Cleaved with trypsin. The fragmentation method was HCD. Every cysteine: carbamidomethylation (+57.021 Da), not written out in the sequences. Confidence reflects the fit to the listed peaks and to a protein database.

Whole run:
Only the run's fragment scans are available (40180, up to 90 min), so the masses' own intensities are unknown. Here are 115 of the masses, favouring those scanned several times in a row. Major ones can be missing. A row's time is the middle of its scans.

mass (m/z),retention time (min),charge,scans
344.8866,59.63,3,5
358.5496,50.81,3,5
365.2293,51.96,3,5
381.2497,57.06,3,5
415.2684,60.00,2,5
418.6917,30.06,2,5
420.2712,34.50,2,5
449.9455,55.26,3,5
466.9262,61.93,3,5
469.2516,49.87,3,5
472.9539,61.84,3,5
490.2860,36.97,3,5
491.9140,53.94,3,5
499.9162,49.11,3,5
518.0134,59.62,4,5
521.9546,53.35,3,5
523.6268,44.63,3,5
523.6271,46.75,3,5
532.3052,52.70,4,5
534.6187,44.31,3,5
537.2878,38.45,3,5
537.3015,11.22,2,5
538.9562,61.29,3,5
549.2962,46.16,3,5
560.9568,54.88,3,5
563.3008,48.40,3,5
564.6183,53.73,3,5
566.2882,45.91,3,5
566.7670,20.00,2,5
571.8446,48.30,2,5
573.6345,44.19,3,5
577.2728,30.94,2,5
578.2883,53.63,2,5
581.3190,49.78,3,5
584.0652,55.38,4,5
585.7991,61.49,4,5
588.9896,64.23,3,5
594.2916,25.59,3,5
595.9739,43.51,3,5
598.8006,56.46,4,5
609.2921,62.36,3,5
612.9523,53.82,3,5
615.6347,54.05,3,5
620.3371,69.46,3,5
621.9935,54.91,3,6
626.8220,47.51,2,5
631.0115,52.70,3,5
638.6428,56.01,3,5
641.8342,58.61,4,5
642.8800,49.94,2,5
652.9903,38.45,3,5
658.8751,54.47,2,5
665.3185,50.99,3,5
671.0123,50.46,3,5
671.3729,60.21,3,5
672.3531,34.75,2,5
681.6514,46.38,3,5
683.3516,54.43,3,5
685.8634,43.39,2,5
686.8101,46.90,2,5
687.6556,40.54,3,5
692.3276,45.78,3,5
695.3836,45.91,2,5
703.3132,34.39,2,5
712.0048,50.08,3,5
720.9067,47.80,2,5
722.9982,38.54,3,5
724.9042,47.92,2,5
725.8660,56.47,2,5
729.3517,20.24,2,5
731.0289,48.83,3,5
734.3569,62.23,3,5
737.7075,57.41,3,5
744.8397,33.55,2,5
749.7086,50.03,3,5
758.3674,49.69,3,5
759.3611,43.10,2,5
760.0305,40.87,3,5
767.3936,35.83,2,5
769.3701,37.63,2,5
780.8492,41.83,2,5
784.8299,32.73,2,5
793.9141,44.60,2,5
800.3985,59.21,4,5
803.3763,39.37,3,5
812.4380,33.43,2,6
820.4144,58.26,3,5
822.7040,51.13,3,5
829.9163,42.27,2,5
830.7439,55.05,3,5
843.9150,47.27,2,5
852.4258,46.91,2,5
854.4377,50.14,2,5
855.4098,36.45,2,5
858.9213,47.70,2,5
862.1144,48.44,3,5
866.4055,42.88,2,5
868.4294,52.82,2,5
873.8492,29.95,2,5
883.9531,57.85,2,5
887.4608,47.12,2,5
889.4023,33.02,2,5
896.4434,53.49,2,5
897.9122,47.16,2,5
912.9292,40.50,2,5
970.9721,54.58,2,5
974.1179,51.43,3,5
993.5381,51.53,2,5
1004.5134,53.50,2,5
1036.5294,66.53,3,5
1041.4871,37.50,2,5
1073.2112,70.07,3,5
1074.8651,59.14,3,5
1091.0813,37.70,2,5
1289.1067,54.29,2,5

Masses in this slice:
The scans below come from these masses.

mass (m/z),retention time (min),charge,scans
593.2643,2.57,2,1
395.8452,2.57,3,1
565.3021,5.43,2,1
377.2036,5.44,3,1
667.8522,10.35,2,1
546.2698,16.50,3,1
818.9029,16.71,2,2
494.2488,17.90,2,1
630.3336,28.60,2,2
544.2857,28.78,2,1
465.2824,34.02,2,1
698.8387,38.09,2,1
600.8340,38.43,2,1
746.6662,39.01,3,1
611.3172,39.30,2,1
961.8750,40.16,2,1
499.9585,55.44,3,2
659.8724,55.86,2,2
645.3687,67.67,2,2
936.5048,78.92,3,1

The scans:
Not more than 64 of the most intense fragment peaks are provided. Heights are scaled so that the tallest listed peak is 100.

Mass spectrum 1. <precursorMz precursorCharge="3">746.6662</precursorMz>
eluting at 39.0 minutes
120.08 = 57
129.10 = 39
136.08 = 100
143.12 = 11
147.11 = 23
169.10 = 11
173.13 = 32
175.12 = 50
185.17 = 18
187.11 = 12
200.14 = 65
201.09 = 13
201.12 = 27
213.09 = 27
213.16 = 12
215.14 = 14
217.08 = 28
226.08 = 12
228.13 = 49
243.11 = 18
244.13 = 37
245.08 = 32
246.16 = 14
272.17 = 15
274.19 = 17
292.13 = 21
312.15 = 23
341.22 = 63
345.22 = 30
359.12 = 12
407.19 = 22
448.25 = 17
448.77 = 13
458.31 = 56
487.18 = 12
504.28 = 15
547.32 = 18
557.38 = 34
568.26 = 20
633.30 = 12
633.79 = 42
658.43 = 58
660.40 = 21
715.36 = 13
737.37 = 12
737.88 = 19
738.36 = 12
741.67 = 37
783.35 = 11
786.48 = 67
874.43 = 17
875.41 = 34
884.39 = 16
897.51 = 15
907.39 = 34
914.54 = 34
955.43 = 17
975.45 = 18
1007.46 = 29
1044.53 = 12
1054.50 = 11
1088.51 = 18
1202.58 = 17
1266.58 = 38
Candidate: unknown

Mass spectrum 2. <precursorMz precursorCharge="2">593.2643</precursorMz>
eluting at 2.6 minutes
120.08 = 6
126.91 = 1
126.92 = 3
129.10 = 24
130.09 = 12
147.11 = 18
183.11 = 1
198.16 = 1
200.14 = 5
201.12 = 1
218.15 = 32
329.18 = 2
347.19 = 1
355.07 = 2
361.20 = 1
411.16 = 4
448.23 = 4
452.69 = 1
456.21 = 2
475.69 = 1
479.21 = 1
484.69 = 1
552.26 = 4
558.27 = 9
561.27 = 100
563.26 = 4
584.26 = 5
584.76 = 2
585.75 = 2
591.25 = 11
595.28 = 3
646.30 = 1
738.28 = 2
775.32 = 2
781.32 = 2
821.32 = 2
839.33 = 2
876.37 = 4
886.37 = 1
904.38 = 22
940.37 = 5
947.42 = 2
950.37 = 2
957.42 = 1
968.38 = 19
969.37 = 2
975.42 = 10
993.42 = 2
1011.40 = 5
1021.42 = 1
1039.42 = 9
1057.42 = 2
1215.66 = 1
Candidate: FGRDDM(ox)TEAK
Conf.: 0.99
Identified fragments: {"120.08": "F immonium", "129.10": "y1-H2O", "130.09": "y1-NH3", "147.11": "y1", "200.14": "y2-H2O", "201.12": "y2-NH3", "218.15": "y2", "329.18": "y3-H2O", "347.19": "y3", "361.20": "b3", "411.16": "b7-H2O++", "448.23": "y4", "475.69": "b8-H2O++", "484.69": "b8++", "561.27": "p-CH4SO++", "563.26": "a5", "584.26": "p-H2O++", "584.76": "p-NH3++", "591.25": "b5", "595.28": "y5", "738.28": "b6", "821.32": "b7-H2O", "839.33": "b7", "904.38": "b8-CH4SO", "950.37": "b8-H2O", "968.38": "b8", "975.42": "b9-CH4SO", "1021.42": "b9-H2O", "1039.42": "b9"}

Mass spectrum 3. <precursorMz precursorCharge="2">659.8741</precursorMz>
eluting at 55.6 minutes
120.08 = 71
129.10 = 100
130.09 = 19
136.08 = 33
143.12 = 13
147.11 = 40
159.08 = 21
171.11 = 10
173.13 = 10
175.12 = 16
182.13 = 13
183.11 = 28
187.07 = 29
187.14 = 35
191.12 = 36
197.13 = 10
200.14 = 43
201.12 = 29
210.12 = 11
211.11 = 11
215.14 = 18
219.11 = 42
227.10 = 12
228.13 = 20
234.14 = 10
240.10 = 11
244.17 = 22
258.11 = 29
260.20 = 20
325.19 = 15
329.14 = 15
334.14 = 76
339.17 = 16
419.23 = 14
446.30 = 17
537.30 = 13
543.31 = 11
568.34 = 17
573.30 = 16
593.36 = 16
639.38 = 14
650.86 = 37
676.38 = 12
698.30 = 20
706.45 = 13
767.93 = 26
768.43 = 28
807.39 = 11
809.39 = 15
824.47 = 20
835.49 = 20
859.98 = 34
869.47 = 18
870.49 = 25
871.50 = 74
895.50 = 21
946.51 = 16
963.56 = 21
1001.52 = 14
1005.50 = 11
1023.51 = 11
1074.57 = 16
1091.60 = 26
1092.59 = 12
Candidate: QVQQELFSVLK
Conf.: 0.99
Identified fragments: {"120.08": "F immonium", "129.10": "y1-H2O", "130.09": "y1-NH3", "147.11": "y1", "200.14": "a2", "210.12": "b2-H2O", "211.11": "b2-NH3", "228.13": "b2", "260.20": "y2", "339.17": "b3-NH3", "446.30": "y4", "537.30": "y9-H2O++", "593.36": "y5", "650.86": "p-H2O++", "706.45": "y6", "835.49": "y7", "946.51": "y8-NH3", "963.56": "y8", "1074.57": "y9-NH3", "1091.60": "y9"}

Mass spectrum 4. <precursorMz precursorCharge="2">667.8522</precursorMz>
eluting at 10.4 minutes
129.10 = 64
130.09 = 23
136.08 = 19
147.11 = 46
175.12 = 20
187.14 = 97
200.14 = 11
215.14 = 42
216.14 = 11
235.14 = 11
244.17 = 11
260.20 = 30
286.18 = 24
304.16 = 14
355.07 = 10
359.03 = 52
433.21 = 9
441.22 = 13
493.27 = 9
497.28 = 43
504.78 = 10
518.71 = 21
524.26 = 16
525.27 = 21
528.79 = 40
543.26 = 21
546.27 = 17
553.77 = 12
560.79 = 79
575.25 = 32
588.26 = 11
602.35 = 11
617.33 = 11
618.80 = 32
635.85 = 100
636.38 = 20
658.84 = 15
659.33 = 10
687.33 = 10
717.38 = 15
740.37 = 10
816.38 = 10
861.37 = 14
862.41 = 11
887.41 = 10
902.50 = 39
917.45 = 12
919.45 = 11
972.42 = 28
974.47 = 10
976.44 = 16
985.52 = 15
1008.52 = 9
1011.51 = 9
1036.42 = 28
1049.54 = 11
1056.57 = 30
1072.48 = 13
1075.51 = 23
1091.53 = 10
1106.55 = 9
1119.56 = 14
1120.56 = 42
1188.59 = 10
Candidate: TIAM(ox)GKDENVIK
Conf.: 0.99
Identified fragments: {"129.10": "y1-H2O", "130.09": "y1-NH3", "147.11": "y1", "187.14": "a2", "215.14": "b2", "260.20": "y2", "286.18": "b3", "433.21": "b4", "493.27": "y9-CH4SO++", "525.27": "y9++", "528.79": "y10-CH4SO++", "560.79": "y10++", "602.35": "y5", "617.33": "y11++", "635.85": "p-CH4SO++", "658.84": "p-H2O++", "717.38": "y6", "862.41": "b8", "902.50": "y8", "976.44": "b9", "1011.51": "b10-CH4SO", "1049.54": "y9", "1056.57": "y10-CH4SO", "1075.51": "b10", "1120.56": "y10", "1188.59": "b11"}

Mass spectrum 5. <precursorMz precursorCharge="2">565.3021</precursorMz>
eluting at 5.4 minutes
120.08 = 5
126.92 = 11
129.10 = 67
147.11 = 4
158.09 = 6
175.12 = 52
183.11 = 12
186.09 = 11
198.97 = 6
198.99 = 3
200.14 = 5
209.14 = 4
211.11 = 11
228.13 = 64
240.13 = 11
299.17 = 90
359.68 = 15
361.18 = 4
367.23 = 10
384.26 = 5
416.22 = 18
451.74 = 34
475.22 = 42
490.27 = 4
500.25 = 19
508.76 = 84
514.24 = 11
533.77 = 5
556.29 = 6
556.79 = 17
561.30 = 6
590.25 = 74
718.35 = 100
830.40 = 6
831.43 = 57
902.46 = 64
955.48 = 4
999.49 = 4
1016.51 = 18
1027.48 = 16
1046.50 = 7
Candidate: INALKDNADR
Conf.: 0.99
Identified fragments: {"158.09": "y1-NH3", "175.12": "y1", "186.09": "internal NA", "200.14": "a2", "211.11": "b2-NH3", "228.13": "b2", "299.17": "b3", "359.68": "y6++", "361.18": "y3", "416.22": "y7++", "451.74": "y8++", "475.22": "y4", "500.25": "y9-NH3++", "508.76": "y9++", "556.29": "p-H2O++", "556.79": "p-NH3++", "590.25": "y5", "718.35": "y6", "831.43": "y7", "902.46": "y8", "955.48": "b9", "999.49": "y9-NH3", "1016.51": "y9"}

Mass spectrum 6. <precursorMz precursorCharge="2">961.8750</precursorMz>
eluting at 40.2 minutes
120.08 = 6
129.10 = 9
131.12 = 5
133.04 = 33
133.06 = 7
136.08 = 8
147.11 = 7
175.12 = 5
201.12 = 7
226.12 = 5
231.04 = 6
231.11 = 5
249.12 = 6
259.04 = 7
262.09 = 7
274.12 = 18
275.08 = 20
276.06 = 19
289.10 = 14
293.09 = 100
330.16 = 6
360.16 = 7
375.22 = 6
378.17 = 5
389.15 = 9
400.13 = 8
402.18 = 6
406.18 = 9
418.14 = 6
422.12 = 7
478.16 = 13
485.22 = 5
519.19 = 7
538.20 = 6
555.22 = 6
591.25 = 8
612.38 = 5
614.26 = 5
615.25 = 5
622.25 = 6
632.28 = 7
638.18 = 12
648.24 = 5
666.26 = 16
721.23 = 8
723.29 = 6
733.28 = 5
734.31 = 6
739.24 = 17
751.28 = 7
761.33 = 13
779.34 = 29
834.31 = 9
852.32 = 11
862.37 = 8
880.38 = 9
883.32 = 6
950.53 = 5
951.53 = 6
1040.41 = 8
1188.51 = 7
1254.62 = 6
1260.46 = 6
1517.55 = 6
Candidate: FTECQITCCTTDLCN
Conf.: 0.99
Identified fragments: {"120.08": "F immonium", "133.04": "C(cam) immonium", "133.06": "y1", "231.11": "b2-H2O", "249.12": "b2", "262.09": "internal TC", "274.12": "internal LC", "275.08": "y2-H2O", "276.06": "y2-NH3", "289.10": "internal CQ", "293.09": "y2", "330.16": "internal TDL", "360.16": "b3-H2O", "378.17": "b3", "389.15": "y3-NH3", "400.13": "internal ECQ-H2O", "402.18": "internal CQI", "406.18": "y3", "418.14": "internal ECQ", "422.12": "internal TCC", "478.16": "internal CTTD", "519.19": "internal TECQ", "538.20": "b4", "622.25": "y5", "648.24": "b5-H2O", "666.26": "b5", "761.33": "b6-H2O", "779.34": "b6", "862.37": "b7-H2O", "880.38": "b7", "883.32": "y7", "1040.41": "b8", "1517.55": "b12"}

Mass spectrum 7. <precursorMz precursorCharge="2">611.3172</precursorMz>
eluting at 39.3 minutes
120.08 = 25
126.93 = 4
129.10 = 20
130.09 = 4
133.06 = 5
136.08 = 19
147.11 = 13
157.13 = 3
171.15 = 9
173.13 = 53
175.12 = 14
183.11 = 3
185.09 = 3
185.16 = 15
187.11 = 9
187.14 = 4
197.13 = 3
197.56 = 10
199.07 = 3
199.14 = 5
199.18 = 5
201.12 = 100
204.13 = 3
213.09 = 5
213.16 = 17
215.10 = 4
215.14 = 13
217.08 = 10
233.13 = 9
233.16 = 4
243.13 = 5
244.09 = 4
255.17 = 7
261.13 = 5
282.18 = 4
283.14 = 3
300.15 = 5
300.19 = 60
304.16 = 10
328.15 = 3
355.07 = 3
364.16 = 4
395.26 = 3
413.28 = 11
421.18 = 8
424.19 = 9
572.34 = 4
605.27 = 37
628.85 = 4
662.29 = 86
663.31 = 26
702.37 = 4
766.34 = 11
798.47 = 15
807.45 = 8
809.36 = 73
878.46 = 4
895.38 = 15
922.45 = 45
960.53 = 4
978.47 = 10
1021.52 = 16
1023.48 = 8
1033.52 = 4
Candidate: SLVLFGPSGCGK
Conf.: 0.99
Identified fragments: {"120.08": "F immonium", "129.10": "y1-H2O", "130.09": "y1-NH3", "147.11": "y1", "173.13": "a2", "183.11": "b2-H2O", "185.09": "internal PS", "185.16": "internal LV-CO", "187.11": "y2-NH3", "201.12": "b2", "204.13": "y2", "213.16": "internal LV", "282.18": "b3-H2O", "300.19": "b3", "364.16": "y3", "395.26": "b4-H2O", "413.28": "b4", "421.18": "y4", "605.27": "y6", "662.29": "y7", "809.36": "y8", "922.45": "y9", "1021.52": "y10"}

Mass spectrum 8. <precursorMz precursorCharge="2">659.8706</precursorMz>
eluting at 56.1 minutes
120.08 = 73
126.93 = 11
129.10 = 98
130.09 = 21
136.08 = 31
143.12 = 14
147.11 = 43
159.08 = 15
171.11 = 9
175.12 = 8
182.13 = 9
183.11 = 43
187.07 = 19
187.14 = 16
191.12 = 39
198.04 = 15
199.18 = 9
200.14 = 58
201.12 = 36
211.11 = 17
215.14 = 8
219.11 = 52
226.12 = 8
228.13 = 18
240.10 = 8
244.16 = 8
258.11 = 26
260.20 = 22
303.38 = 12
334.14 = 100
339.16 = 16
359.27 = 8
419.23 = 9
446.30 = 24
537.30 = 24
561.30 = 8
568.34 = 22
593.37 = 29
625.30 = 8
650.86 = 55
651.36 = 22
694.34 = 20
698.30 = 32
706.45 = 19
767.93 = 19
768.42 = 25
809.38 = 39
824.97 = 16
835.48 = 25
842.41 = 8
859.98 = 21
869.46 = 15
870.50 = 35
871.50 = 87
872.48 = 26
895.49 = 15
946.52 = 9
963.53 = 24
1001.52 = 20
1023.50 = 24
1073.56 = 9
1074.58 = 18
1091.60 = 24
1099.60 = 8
The same precursor as scan 3 and at about the same time. The peaks in common include that scan's b2, y1, y2, y4, y5, y6, y7 and y9.
Candidate: QVQQELFSVLK
Conf.: 0.99
Identified fragments: {"120.08": "F immonium", "129.10": "y1-H2O", "130.09": "y1-NH3", "147.11": "y1", "200.14": "a2", "211.11": "b2-NH3", "228.13": "b2", "260.20": "y2", "339.16": "b3-NH3", "359.27": "y3", "446.30": "y4", "537.30": "y9-H2O++", "593.37": "y5", "650.86": "p-H2O++", "651.36": "p-NH3++", "706.45": "y6", "835.48": "y7", "946.52": "y8-NH3", "963.53": "y8", "1074.58": "y9-NH3", "1091.60": "y9"}

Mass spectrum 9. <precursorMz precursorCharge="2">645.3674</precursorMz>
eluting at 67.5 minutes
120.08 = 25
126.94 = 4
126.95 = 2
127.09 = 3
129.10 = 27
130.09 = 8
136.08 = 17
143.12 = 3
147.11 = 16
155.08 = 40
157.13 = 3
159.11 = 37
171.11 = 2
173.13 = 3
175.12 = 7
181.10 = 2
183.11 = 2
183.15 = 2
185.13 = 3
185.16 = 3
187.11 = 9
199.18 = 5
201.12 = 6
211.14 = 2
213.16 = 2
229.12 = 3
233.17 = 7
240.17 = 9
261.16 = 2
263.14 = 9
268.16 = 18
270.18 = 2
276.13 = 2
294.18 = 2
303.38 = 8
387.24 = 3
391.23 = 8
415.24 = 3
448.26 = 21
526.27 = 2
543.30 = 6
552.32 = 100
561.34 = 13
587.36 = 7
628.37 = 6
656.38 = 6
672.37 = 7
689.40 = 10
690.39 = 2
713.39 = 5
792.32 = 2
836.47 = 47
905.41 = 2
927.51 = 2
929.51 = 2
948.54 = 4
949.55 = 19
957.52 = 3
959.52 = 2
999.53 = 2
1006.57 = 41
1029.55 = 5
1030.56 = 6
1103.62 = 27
Candidate: SVPGIFQLGPFK
Conf.: 0.99
Identified fragments: {"120.08": "F immonium", "127.09": "internal PG-CO", "129.10": "y1-H2O", "130.09": "y1-NH3", "143.12": "internal GI-CO", "147.11": "y1", "155.08": "internal PG", "159.11": "a2", "171.11": "internal GI", "187.11": "b2", "233.17": "internal IF-CO", "261.16": "internal IF", "268.16": "internal PGI", "276.13": "internal FQ", "294.18": "y2", "391.23": "y3", "415.24": "internal PGIF", "448.26": "y4", "552.32": "y10++", "561.34": "y5", "656.38": "internal PGIFQL", "672.37": "y6-NH3", "689.40": "y6", "836.47": "y7", "949.55": "y8", "1006.57": "y9", "1103.62": "y10"}

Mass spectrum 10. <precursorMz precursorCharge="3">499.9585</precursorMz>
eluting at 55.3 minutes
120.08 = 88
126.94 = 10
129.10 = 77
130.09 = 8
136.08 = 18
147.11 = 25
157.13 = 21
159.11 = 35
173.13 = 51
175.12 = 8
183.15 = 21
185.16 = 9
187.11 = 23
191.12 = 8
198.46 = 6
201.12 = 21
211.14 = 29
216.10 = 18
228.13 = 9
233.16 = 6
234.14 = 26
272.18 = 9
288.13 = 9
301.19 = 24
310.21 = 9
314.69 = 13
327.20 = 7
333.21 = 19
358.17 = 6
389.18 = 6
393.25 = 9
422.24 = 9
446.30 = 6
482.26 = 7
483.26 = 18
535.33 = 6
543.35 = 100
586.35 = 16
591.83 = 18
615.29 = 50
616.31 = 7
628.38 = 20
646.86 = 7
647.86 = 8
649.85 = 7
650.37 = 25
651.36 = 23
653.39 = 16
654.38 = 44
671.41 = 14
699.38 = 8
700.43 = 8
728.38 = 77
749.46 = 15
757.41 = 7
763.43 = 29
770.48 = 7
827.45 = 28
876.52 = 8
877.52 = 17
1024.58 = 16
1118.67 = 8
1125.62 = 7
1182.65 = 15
Candidate: KELEDIVQPIVSK
Conf.: 0.45
Alternatives: KELEDIVQPLVSK (0.45)
The sequence fits with Ile and with Leu.
Identified fragments for the first candidate: {"129.10": "y1-H2O", "130.09": "y1-NH3", "147.11": "y1", "234.14": "y2", "272.18": "y5++", "310.21": "internal PIV", "327.20": "y6-H2O++", "333.21": "y3", "446.30": "y4", "482.26": "b4-H2O", "543.35": "y5", "615.29": "b5", "653.39": "y6-H2O", "654.38": "y6-NH3", "671.41": "y6", "728.38": "b6", "770.48": "y7", "827.45": "b7"}
Probably mixed in: VSQGTFLIDIM(ox)KK, charge 3, m/z 499.28; its peaks: b2 187.11, y3 422.24, y4 535.33, y6 763.43, y7 876.52

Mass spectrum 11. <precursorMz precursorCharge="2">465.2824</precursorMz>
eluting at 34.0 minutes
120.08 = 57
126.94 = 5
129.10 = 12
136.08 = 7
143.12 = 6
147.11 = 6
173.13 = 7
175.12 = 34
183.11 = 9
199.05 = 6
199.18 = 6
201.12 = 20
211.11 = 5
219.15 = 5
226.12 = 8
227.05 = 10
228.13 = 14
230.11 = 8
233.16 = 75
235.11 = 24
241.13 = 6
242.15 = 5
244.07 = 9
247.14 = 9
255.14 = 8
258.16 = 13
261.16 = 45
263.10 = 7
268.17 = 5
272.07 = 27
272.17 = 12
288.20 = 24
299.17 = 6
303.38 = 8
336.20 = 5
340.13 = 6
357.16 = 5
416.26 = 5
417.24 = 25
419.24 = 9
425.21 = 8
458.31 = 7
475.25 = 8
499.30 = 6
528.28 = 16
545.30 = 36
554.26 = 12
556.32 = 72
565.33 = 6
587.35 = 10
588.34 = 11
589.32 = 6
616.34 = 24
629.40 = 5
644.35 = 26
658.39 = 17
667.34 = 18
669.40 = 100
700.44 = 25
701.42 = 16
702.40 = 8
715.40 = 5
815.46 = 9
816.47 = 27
Candidate: LFIGQVPR
Conf.: 0.99
Identified fragments: {"120.08": "F immonium", "175.12": "y1", "228.13": "internal QV", "233.16": "a2", "255.14": "y2-NH3", "261.16": "b2", "272.17": "y2", "299.17": "internal IGQ", "499.30": "y4", "556.32": "y5", "658.39": "b6", "669.40": "y6", "816.47": "y7"}

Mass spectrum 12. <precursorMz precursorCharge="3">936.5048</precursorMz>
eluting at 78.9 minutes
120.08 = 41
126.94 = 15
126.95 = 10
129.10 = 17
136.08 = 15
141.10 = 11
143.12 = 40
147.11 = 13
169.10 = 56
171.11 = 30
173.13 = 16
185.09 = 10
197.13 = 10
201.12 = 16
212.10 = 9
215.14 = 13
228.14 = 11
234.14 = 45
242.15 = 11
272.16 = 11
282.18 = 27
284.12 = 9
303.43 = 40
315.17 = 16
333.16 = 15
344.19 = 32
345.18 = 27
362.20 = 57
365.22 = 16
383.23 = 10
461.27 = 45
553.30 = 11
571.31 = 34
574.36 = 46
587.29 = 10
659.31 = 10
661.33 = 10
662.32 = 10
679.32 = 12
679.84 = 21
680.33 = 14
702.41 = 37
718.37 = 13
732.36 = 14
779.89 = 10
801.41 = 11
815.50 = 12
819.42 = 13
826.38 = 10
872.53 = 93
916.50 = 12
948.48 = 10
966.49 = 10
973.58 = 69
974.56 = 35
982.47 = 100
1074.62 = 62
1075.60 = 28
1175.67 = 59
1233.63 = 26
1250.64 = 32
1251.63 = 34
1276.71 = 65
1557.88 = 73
Candidate: GIETGLFTFGQVPAITTTTGLQLVQSK
Conf.: 0.90
Identified fragments: {"120.08": "F immonium", "129.10": "y1-H2O", "141.10": "internal PA-CO", "143.12": "a2", "147.11": "y1", "169.10": "internal PA", "171.11": "b2", "197.13": "internal VP", "215.14": "internal IT", "228.14": "internal QV", "234.14": "y2", "242.15": "internal LQ", "272.16": "a3", "282.18": "internal PAI", "315.17": "internal VQS", "333.16": "internal FGQ", "344.19": "y3-H2O", "345.18": "y3-NH3", "362.20": "y3", "383.23": "internal PAIT", "461.27": "y4", "553.30": "b6-H2O", "571.31": "b6", "574.36": "y5", "702.41": "y6", "718.37": "b7", "801.41": "b8-H2O", "815.50": "y7", "819.42": "b8", "872.53": "y8", "948.48": "b9-H2O", "966.49": "b9", "973.58": "y9", "1074.62": "y10", "1175.67": "y11", "1250.64": "b12", "1251.63": "b12 13C", "1276.71": "y12", "1557.88": "y15"}

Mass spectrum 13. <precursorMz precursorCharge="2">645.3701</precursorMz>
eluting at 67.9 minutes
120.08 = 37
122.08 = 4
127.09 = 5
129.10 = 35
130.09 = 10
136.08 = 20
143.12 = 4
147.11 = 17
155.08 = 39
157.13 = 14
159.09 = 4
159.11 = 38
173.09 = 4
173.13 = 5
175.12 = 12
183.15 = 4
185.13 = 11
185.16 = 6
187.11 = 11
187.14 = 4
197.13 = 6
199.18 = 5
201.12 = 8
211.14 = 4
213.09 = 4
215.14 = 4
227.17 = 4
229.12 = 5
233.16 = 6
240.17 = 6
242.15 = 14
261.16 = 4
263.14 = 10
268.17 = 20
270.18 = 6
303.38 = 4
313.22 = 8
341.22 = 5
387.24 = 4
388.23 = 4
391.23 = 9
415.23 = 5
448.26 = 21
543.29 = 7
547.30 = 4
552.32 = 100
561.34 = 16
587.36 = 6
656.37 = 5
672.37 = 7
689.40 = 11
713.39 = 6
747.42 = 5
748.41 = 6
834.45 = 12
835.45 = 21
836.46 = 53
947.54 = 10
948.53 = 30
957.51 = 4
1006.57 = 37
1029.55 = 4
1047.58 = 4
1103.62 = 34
The same precursor as scan 9 and at about the same time. Shared peaks include that scan's y3, y4, y5, y6, y7, y9, y10 and y10++.
Candidate: SVPGIFQLGPFK
Conf.: 0.90
Identified fragments: {"120.08": "F immonium", "127.09": "internal PG-CO", "129.10": "y1-H2O", "130.09": "y1-NH3", "147.11": "y1", "155.08": "internal PG", "159.11": "a2", "187.11": "b2", "197.13": "internal VP", "233.16": "internal IF-CO", "242.15": "internal QL", "261.16": "internal IF", "268.17": "internal PGI", "391.23": "y3", "415.23": "internal PGIF", "448.26": "y4", "543.29": "internal PGIFQ", "552.32": "y10++", "561.34": "y5", "656.37": "internal PGIFQL", "672.37": "y6-NH3", "689.40": "y6", "836.46": "y7", "1006.57": "y9", "1103.62": "y10"}

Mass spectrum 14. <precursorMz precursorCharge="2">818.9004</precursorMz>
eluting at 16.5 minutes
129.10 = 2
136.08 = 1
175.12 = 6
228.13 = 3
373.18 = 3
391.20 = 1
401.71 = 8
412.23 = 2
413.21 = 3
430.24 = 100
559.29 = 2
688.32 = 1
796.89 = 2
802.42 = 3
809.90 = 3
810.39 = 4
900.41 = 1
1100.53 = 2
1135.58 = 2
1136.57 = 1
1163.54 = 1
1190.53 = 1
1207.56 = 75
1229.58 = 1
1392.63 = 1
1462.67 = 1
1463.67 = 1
Candidate: INYETVDRTDPSAR
Conf.: 0.90
Identified fragments: {"136.08": "Y immonium", "175.12": "y1", "228.13": "b2", "373.18": "b3-H2O", "391.20": "b3", "401.71": "y7++", "412.23": "y4-H2O", "413.21": "y4-NH3", "430.24": "y4", "559.29": "y10++", "802.42": "y7", "809.90": "p-H2O++", "810.39": "p-NH3++", "900.41": "y8-NH3", "1100.53": "y10-NH3", "1190.53": "b10-NH3", "1207.56": "b10", "1229.58": "y11-NH3", "1392.63": "y12-NH3", "1462.67": "b13", "1463.67": "b13 13C"}

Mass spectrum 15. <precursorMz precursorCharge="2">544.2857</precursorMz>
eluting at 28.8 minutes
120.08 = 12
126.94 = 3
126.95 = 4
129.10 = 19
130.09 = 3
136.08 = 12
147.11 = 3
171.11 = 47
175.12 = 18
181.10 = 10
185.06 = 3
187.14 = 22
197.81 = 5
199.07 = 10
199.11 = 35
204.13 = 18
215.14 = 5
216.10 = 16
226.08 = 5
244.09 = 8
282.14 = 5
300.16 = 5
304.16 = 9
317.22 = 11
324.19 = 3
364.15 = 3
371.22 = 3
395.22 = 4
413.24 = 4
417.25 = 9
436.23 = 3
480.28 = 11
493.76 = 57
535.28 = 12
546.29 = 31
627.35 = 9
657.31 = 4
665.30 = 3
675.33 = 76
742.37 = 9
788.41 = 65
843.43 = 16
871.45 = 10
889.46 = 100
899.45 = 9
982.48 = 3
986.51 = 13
Candidate: TPTLEELER
Conf.: 0.99
Identified fragments: {"171.11": "a2", "175.12": "y1", "181.10": "b2-H2O", "187.14": "internal TL-CO", "199.11": "b2", "215.14": "internal TL", "282.14": "b3-H2O", "300.16": "b3", "304.16": "y2", "395.22": "b4-H2O", "413.24": "b4", "417.25": "y3", "436.23": "y7-H2O++", "493.76": "y8++", "535.28": "p-H2O++", "546.29": "y4", "657.31": "y5-H2O", "675.33": "y5", "788.41": "y6", "871.45": "y7-H2O", "889.46": "y7", "986.51": "y8"}

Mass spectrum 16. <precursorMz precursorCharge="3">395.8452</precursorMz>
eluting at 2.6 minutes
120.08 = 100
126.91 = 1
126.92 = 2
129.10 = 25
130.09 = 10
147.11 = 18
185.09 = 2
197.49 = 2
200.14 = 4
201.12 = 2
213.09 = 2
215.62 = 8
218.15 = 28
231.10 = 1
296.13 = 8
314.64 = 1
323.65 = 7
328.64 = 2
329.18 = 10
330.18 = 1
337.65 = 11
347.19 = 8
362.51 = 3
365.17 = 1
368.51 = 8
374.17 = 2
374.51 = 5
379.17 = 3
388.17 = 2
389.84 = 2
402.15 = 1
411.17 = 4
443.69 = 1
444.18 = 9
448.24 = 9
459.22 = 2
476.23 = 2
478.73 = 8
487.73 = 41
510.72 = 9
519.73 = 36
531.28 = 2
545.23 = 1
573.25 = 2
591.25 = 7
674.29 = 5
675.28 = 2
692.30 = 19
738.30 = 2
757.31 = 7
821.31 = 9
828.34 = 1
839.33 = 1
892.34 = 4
Same neutral mass as scan 2, in a different charge state and at about the same time. The peaks in common include scan 2's b5, b7, y1, y2, y3 and y4.
Candidate: FGRDDM(ox)TEAK
Conf.: 0.99
Identified fragments: {"120.08": "F immonium", "129.10": "y1-H2O", "130.09": "y1-NH3", "147.11": "y1", "200.14": "y2-H2O", "201.12": "y2-NH3", "213.09": "internal TE-H2O", "215.62": "y4-H2O++", "218.15": "y2", "231.10": "internal TE", "296.13": "b5++", "329.18": "y3-H2O", "347.19": "y3", "374.51": "p-CH4SO+++", "389.84": "p-H2O+++", "411.17": "b7-H2O++", "444.18": "internal GRDD", "448.24": "y4", "476.23": "b4", "487.73": "y9-CH4SO++", "510.72": "y9-H2O++", "519.73": "y9++", "531.28": "y5-CH4SO", "573.25": "b5-H2O", "591.25": "b5", "674.29": "b6-CH4SO", "692.30": "y6-H2O", "839.33": "b7"}

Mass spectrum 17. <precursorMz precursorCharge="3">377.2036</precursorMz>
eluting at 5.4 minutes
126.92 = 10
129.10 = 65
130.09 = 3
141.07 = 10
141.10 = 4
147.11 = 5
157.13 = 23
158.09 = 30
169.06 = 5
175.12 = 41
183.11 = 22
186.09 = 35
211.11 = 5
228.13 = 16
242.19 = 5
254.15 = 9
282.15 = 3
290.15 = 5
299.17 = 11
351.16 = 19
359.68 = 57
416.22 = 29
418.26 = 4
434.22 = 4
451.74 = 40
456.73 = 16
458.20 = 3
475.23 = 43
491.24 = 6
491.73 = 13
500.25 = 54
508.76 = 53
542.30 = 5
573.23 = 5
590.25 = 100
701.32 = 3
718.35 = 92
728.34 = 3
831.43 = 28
Same neutral mass as scan 5, in a different charge state and at about the same time. Recurring here: scan 5's y4, y5, y6, y6++, y7, y7++, y8++ and y9++.
Candidate: INALKDNADR
Conf.: 0.99
Identified fragments: {"158.09": "y1-NH3", "175.12": "y1", "186.09": "internal NA", "211.11": "b2-NH3", "228.13": "b2", "242.19": "internal LK", "282.15": "b3-NH3", "290.15": "y2", "299.17": "b3", "351.16": "y6-NH3++", "359.68": "y6++", "416.22": "y7++", "451.74": "y8++", "458.20": "y4-NH3", "475.23": "y4", "500.25": "y9-NH3++", "508.76": "y9++", "573.23": "y5-NH3", "590.25": "y5", "701.32": "y6-NH3", "718.35": "y6", "831.43": "y7"}

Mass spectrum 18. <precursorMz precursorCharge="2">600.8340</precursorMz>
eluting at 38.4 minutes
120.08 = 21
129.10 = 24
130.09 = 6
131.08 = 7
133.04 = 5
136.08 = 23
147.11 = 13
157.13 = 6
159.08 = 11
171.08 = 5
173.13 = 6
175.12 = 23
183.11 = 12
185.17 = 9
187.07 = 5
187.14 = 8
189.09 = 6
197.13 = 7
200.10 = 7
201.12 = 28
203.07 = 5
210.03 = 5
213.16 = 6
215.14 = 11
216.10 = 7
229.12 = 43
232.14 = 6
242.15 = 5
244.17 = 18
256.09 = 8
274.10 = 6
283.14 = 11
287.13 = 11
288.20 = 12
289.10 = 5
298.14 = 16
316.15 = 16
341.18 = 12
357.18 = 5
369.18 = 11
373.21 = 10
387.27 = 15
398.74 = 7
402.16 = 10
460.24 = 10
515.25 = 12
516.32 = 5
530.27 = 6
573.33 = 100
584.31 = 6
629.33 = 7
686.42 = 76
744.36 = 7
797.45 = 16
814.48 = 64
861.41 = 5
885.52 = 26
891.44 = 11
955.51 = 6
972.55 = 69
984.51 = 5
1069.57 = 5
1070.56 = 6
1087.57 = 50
Candidate: IDSAQLGEVLR
Conf.: 0.99
Identified fragments: {"131.08": "internal SA-CO", "159.08": "internal SA", "175.12": "y1", "185.17": "internal VL-CO", "187.07": "internal GE", "200.10": "internal AQ", "201.12": "a2", "203.07": "internal DS", "213.16": "internal VL", "229.12": "b2", "242.15": "internal QL", "256.09": "internal DSA-H2O", "274.10": "internal DSA", "287.13": "internal SAQ", "288.20": "y2", "298.14": "b3-H2O", "316.15": "b3", "369.18": "b4-H2O", "387.27": "y3", "398.74": "y7-H2O++", "402.16": "internal DSAQ", "515.25": "b5", "516.32": "y4", "573.33": "y5", "686.42": "y6", "797.45": "y7-NH3", "814.48": "y7", "885.52": "y8", "955.51": "y9-NH3", "972.55": "y9", "1069.57": "y10-H2O", "1070.56": "y10-NH3", "1087.57": "y10"}

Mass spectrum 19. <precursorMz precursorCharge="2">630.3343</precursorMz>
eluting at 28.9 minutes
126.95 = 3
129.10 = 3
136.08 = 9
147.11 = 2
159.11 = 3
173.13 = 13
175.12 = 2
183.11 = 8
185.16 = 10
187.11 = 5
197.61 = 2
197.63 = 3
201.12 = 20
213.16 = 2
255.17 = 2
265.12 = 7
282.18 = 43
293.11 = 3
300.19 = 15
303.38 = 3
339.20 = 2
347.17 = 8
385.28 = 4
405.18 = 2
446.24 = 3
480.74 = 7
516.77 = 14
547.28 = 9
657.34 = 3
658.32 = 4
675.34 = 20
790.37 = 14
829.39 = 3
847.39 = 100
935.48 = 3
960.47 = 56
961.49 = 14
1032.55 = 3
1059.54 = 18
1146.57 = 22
Candidate: ISVLGDQTVRDG
Conf.: 0.98
Identified fragments: {"159.11": "internal SV-CO", "173.13": "a2", "183.11": "b2-H2O", "185.16": "internal VL-CO", "187.11": "internal SV", "201.12": "b2", "213.16": "internal VL", "282.18": "b3-H2O", "300.19": "b3", "347.17": "y3", "446.24": "y4", "480.74": "y9++", "547.28": "y5", "657.34": "y6-H2O", "658.32": "y6-NH3", "675.34": "y6", "790.37": "y7", "847.39": "y8", "960.47": "y9", "1059.54": "y10", "1146.57": "y11"}

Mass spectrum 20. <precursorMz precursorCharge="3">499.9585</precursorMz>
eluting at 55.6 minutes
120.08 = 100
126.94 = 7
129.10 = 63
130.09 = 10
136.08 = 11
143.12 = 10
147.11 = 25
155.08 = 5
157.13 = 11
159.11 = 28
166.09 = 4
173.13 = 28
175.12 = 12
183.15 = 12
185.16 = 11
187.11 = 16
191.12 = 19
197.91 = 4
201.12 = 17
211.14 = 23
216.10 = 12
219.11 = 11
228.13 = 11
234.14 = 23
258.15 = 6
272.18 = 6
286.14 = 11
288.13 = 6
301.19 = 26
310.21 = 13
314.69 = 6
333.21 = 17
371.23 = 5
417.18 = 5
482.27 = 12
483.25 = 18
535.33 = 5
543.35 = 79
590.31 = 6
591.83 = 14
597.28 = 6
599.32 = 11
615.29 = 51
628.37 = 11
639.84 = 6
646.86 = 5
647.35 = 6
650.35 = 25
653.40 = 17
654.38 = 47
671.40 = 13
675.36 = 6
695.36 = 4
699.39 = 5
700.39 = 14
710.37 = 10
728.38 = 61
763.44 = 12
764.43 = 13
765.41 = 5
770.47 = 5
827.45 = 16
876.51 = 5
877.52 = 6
Candidate: KELEDIVQPIVSK
Conf.: 0.45
Alternatives: KELEDIVQPLVSK (0.45)
The sequence fits with Ile and with Leu.
Identified fragments for the first candidate: {"129.10": "y1-H2O", "130.09": "y1-NH3", "147.11": "y1", "234.14": "y2", "258.15": "b2", "272.18": "y5++", "310.21": "internal PIV", "333.21": "y3", "371.23": "b3", "482.27": "b4-H2O", "543.35": "y5", "597.28": "b5-H2O", "615.29": "b5", "653.40": "y6-H2O", "654.38": "y6-NH3", "671.40": "y6", "700.39": "a6", "710.37": "b6-H2O", "728.38": "b6", "770.47": "y7", "827.45": "b7"}

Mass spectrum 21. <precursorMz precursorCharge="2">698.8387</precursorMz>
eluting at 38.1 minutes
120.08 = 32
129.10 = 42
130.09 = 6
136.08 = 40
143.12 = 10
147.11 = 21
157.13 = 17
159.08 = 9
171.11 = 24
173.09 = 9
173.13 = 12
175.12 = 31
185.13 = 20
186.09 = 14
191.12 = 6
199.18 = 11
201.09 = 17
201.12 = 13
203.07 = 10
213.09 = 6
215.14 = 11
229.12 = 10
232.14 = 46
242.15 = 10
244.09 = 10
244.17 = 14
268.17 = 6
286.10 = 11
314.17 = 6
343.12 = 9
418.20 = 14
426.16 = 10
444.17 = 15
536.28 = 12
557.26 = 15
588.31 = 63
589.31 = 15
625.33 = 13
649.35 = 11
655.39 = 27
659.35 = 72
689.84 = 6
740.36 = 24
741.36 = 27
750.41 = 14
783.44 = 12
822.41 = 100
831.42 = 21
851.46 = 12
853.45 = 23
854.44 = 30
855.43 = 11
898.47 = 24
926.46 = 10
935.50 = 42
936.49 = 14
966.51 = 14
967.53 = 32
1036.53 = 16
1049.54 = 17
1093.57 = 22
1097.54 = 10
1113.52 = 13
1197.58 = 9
Candidate: DSTGTLYAGLADGR
Conf.: 0.99
Identified fragments: {"136.08": "Y immonium", "143.12": "internal GL-CO", "157.13": "internal LA-CO", "159.08": "internal TG", "171.11": "internal GL", "175.12": "y1", "185.13": "internal LA", "203.07": "b2", "215.14": "internal TL", "232.14": "y2", "242.15": "internal AGL", "244.09": "internal ADG", "286.10": "b3-H2O", "343.12": "b4-H2O", "418.20": "y4", "444.17": "b5-H2O", "557.26": "b6-H2O", "588.31": "y6", "659.35": "y7", "689.84": "p-H2O++", "822.41": "y8", "935.50": "y9", "1036.53": "y10", "1093.57": "y11"}

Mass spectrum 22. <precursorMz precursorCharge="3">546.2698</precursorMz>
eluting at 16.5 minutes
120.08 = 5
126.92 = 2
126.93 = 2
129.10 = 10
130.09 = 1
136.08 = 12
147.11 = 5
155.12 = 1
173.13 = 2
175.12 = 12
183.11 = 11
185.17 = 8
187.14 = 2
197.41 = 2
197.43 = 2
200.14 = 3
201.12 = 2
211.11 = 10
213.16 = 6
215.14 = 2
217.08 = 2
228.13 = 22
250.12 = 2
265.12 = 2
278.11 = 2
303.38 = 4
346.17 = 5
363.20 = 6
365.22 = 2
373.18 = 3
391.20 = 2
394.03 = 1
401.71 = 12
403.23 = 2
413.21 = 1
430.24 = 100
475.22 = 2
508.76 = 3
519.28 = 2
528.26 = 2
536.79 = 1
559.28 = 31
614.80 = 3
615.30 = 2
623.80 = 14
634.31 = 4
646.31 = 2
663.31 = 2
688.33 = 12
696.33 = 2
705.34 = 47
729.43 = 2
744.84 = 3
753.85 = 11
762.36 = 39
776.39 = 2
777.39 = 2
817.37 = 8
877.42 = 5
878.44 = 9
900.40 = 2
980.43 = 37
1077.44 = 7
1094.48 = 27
Same neutral mass as scan 14, at another charge and at about the same time. Shared peaks include scan 14's b2, b3, y1, y4, y7++ and y10++.
Candidate: INYETVDRTDPSAR
Conf.: 0.99
Identified fragments: {"136.08": "Y immonium", "173.13": "internal TV-CO", "175.12": "y1", "183.11": "internal TV-H2O", "200.14": "a2", "201.12": "internal TV", "211.11": "b2-NH3", "217.08": "internal TD", "228.13": "b2", "250.12": "internal NY-CO", "278.11": "internal NY", "373.18": "internal DRT", "391.20": "b3", "401.71": "y7++", "413.21": "y4-NH3", "430.24": "y4", "508.76": "y9++", "559.28": "y10++", "614.80": "y11-H2O++", "623.80": "y11++", "646.31": "y6", "696.33": "b12++", "705.34": "y12++", "753.85": "y13-NH3++", "762.36": "y13++", "817.37": "b7-H2O"}

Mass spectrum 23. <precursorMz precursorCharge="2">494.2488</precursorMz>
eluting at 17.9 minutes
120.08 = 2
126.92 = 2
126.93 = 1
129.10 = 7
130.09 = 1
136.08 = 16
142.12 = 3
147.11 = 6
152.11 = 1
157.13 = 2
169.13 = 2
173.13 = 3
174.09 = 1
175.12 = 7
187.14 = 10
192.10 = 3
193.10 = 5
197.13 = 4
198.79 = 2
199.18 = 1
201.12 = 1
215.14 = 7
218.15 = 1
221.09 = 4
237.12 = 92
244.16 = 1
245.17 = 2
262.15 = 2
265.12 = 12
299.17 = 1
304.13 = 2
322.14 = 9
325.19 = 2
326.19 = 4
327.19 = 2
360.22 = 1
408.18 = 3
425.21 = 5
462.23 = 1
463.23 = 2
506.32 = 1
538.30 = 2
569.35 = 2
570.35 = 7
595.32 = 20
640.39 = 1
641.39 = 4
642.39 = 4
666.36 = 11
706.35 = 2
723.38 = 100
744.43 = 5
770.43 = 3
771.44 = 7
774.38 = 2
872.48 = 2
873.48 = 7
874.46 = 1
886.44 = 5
Candidate: TYGAGLYSR
Conf.: 0.99
Identified fragments: {"136.08": "Y immonium", "175.12": "y1", "193.10": "internal YG-CO", "221.09": "internal YG", "237.12": "a2", "262.15": "y2", "265.12": "b2", "299.17": "internal GAGL", "304.13": "b3-H2O", "322.14": "b3", "408.18": "y3-NH3", "425.21": "y3", "538.30": "y4", "595.32": "y5", "666.36": "y6", "706.35": "y7-NH3", "723.38": "y7", "886.44": "y8"}

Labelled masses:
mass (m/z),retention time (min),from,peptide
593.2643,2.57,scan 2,FGRDDM(ox)TEAK
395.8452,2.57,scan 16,FGRDDM(ox)TEAK
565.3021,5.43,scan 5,INALKDNADR
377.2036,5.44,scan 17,INALKDNADR
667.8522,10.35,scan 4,TIAM(ox)GKDENVIK
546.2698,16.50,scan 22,INYETVDRTDPSAR
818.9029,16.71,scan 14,INYETVDRTDPSAR
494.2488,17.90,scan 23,TYGAGLYSR
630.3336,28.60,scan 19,ISVLGDQTVRDG
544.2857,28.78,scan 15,TPTLEELER
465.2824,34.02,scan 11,LFIGQVPR
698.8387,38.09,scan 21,DSTGTLYAGLADGR
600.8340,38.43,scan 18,IDSAQLGEVLR
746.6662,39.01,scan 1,unknown
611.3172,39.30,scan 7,SLVLFGPSGCGK
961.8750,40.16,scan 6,FTECQITCCTTDLCN
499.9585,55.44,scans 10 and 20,KELEDIVQPIVSK (I or L uncertain)
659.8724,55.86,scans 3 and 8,QVQQELFSVLK
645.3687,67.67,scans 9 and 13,SVPGIFQLGPFK
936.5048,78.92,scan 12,GIETGLFTFGQVPAITTTTGLQLVQSK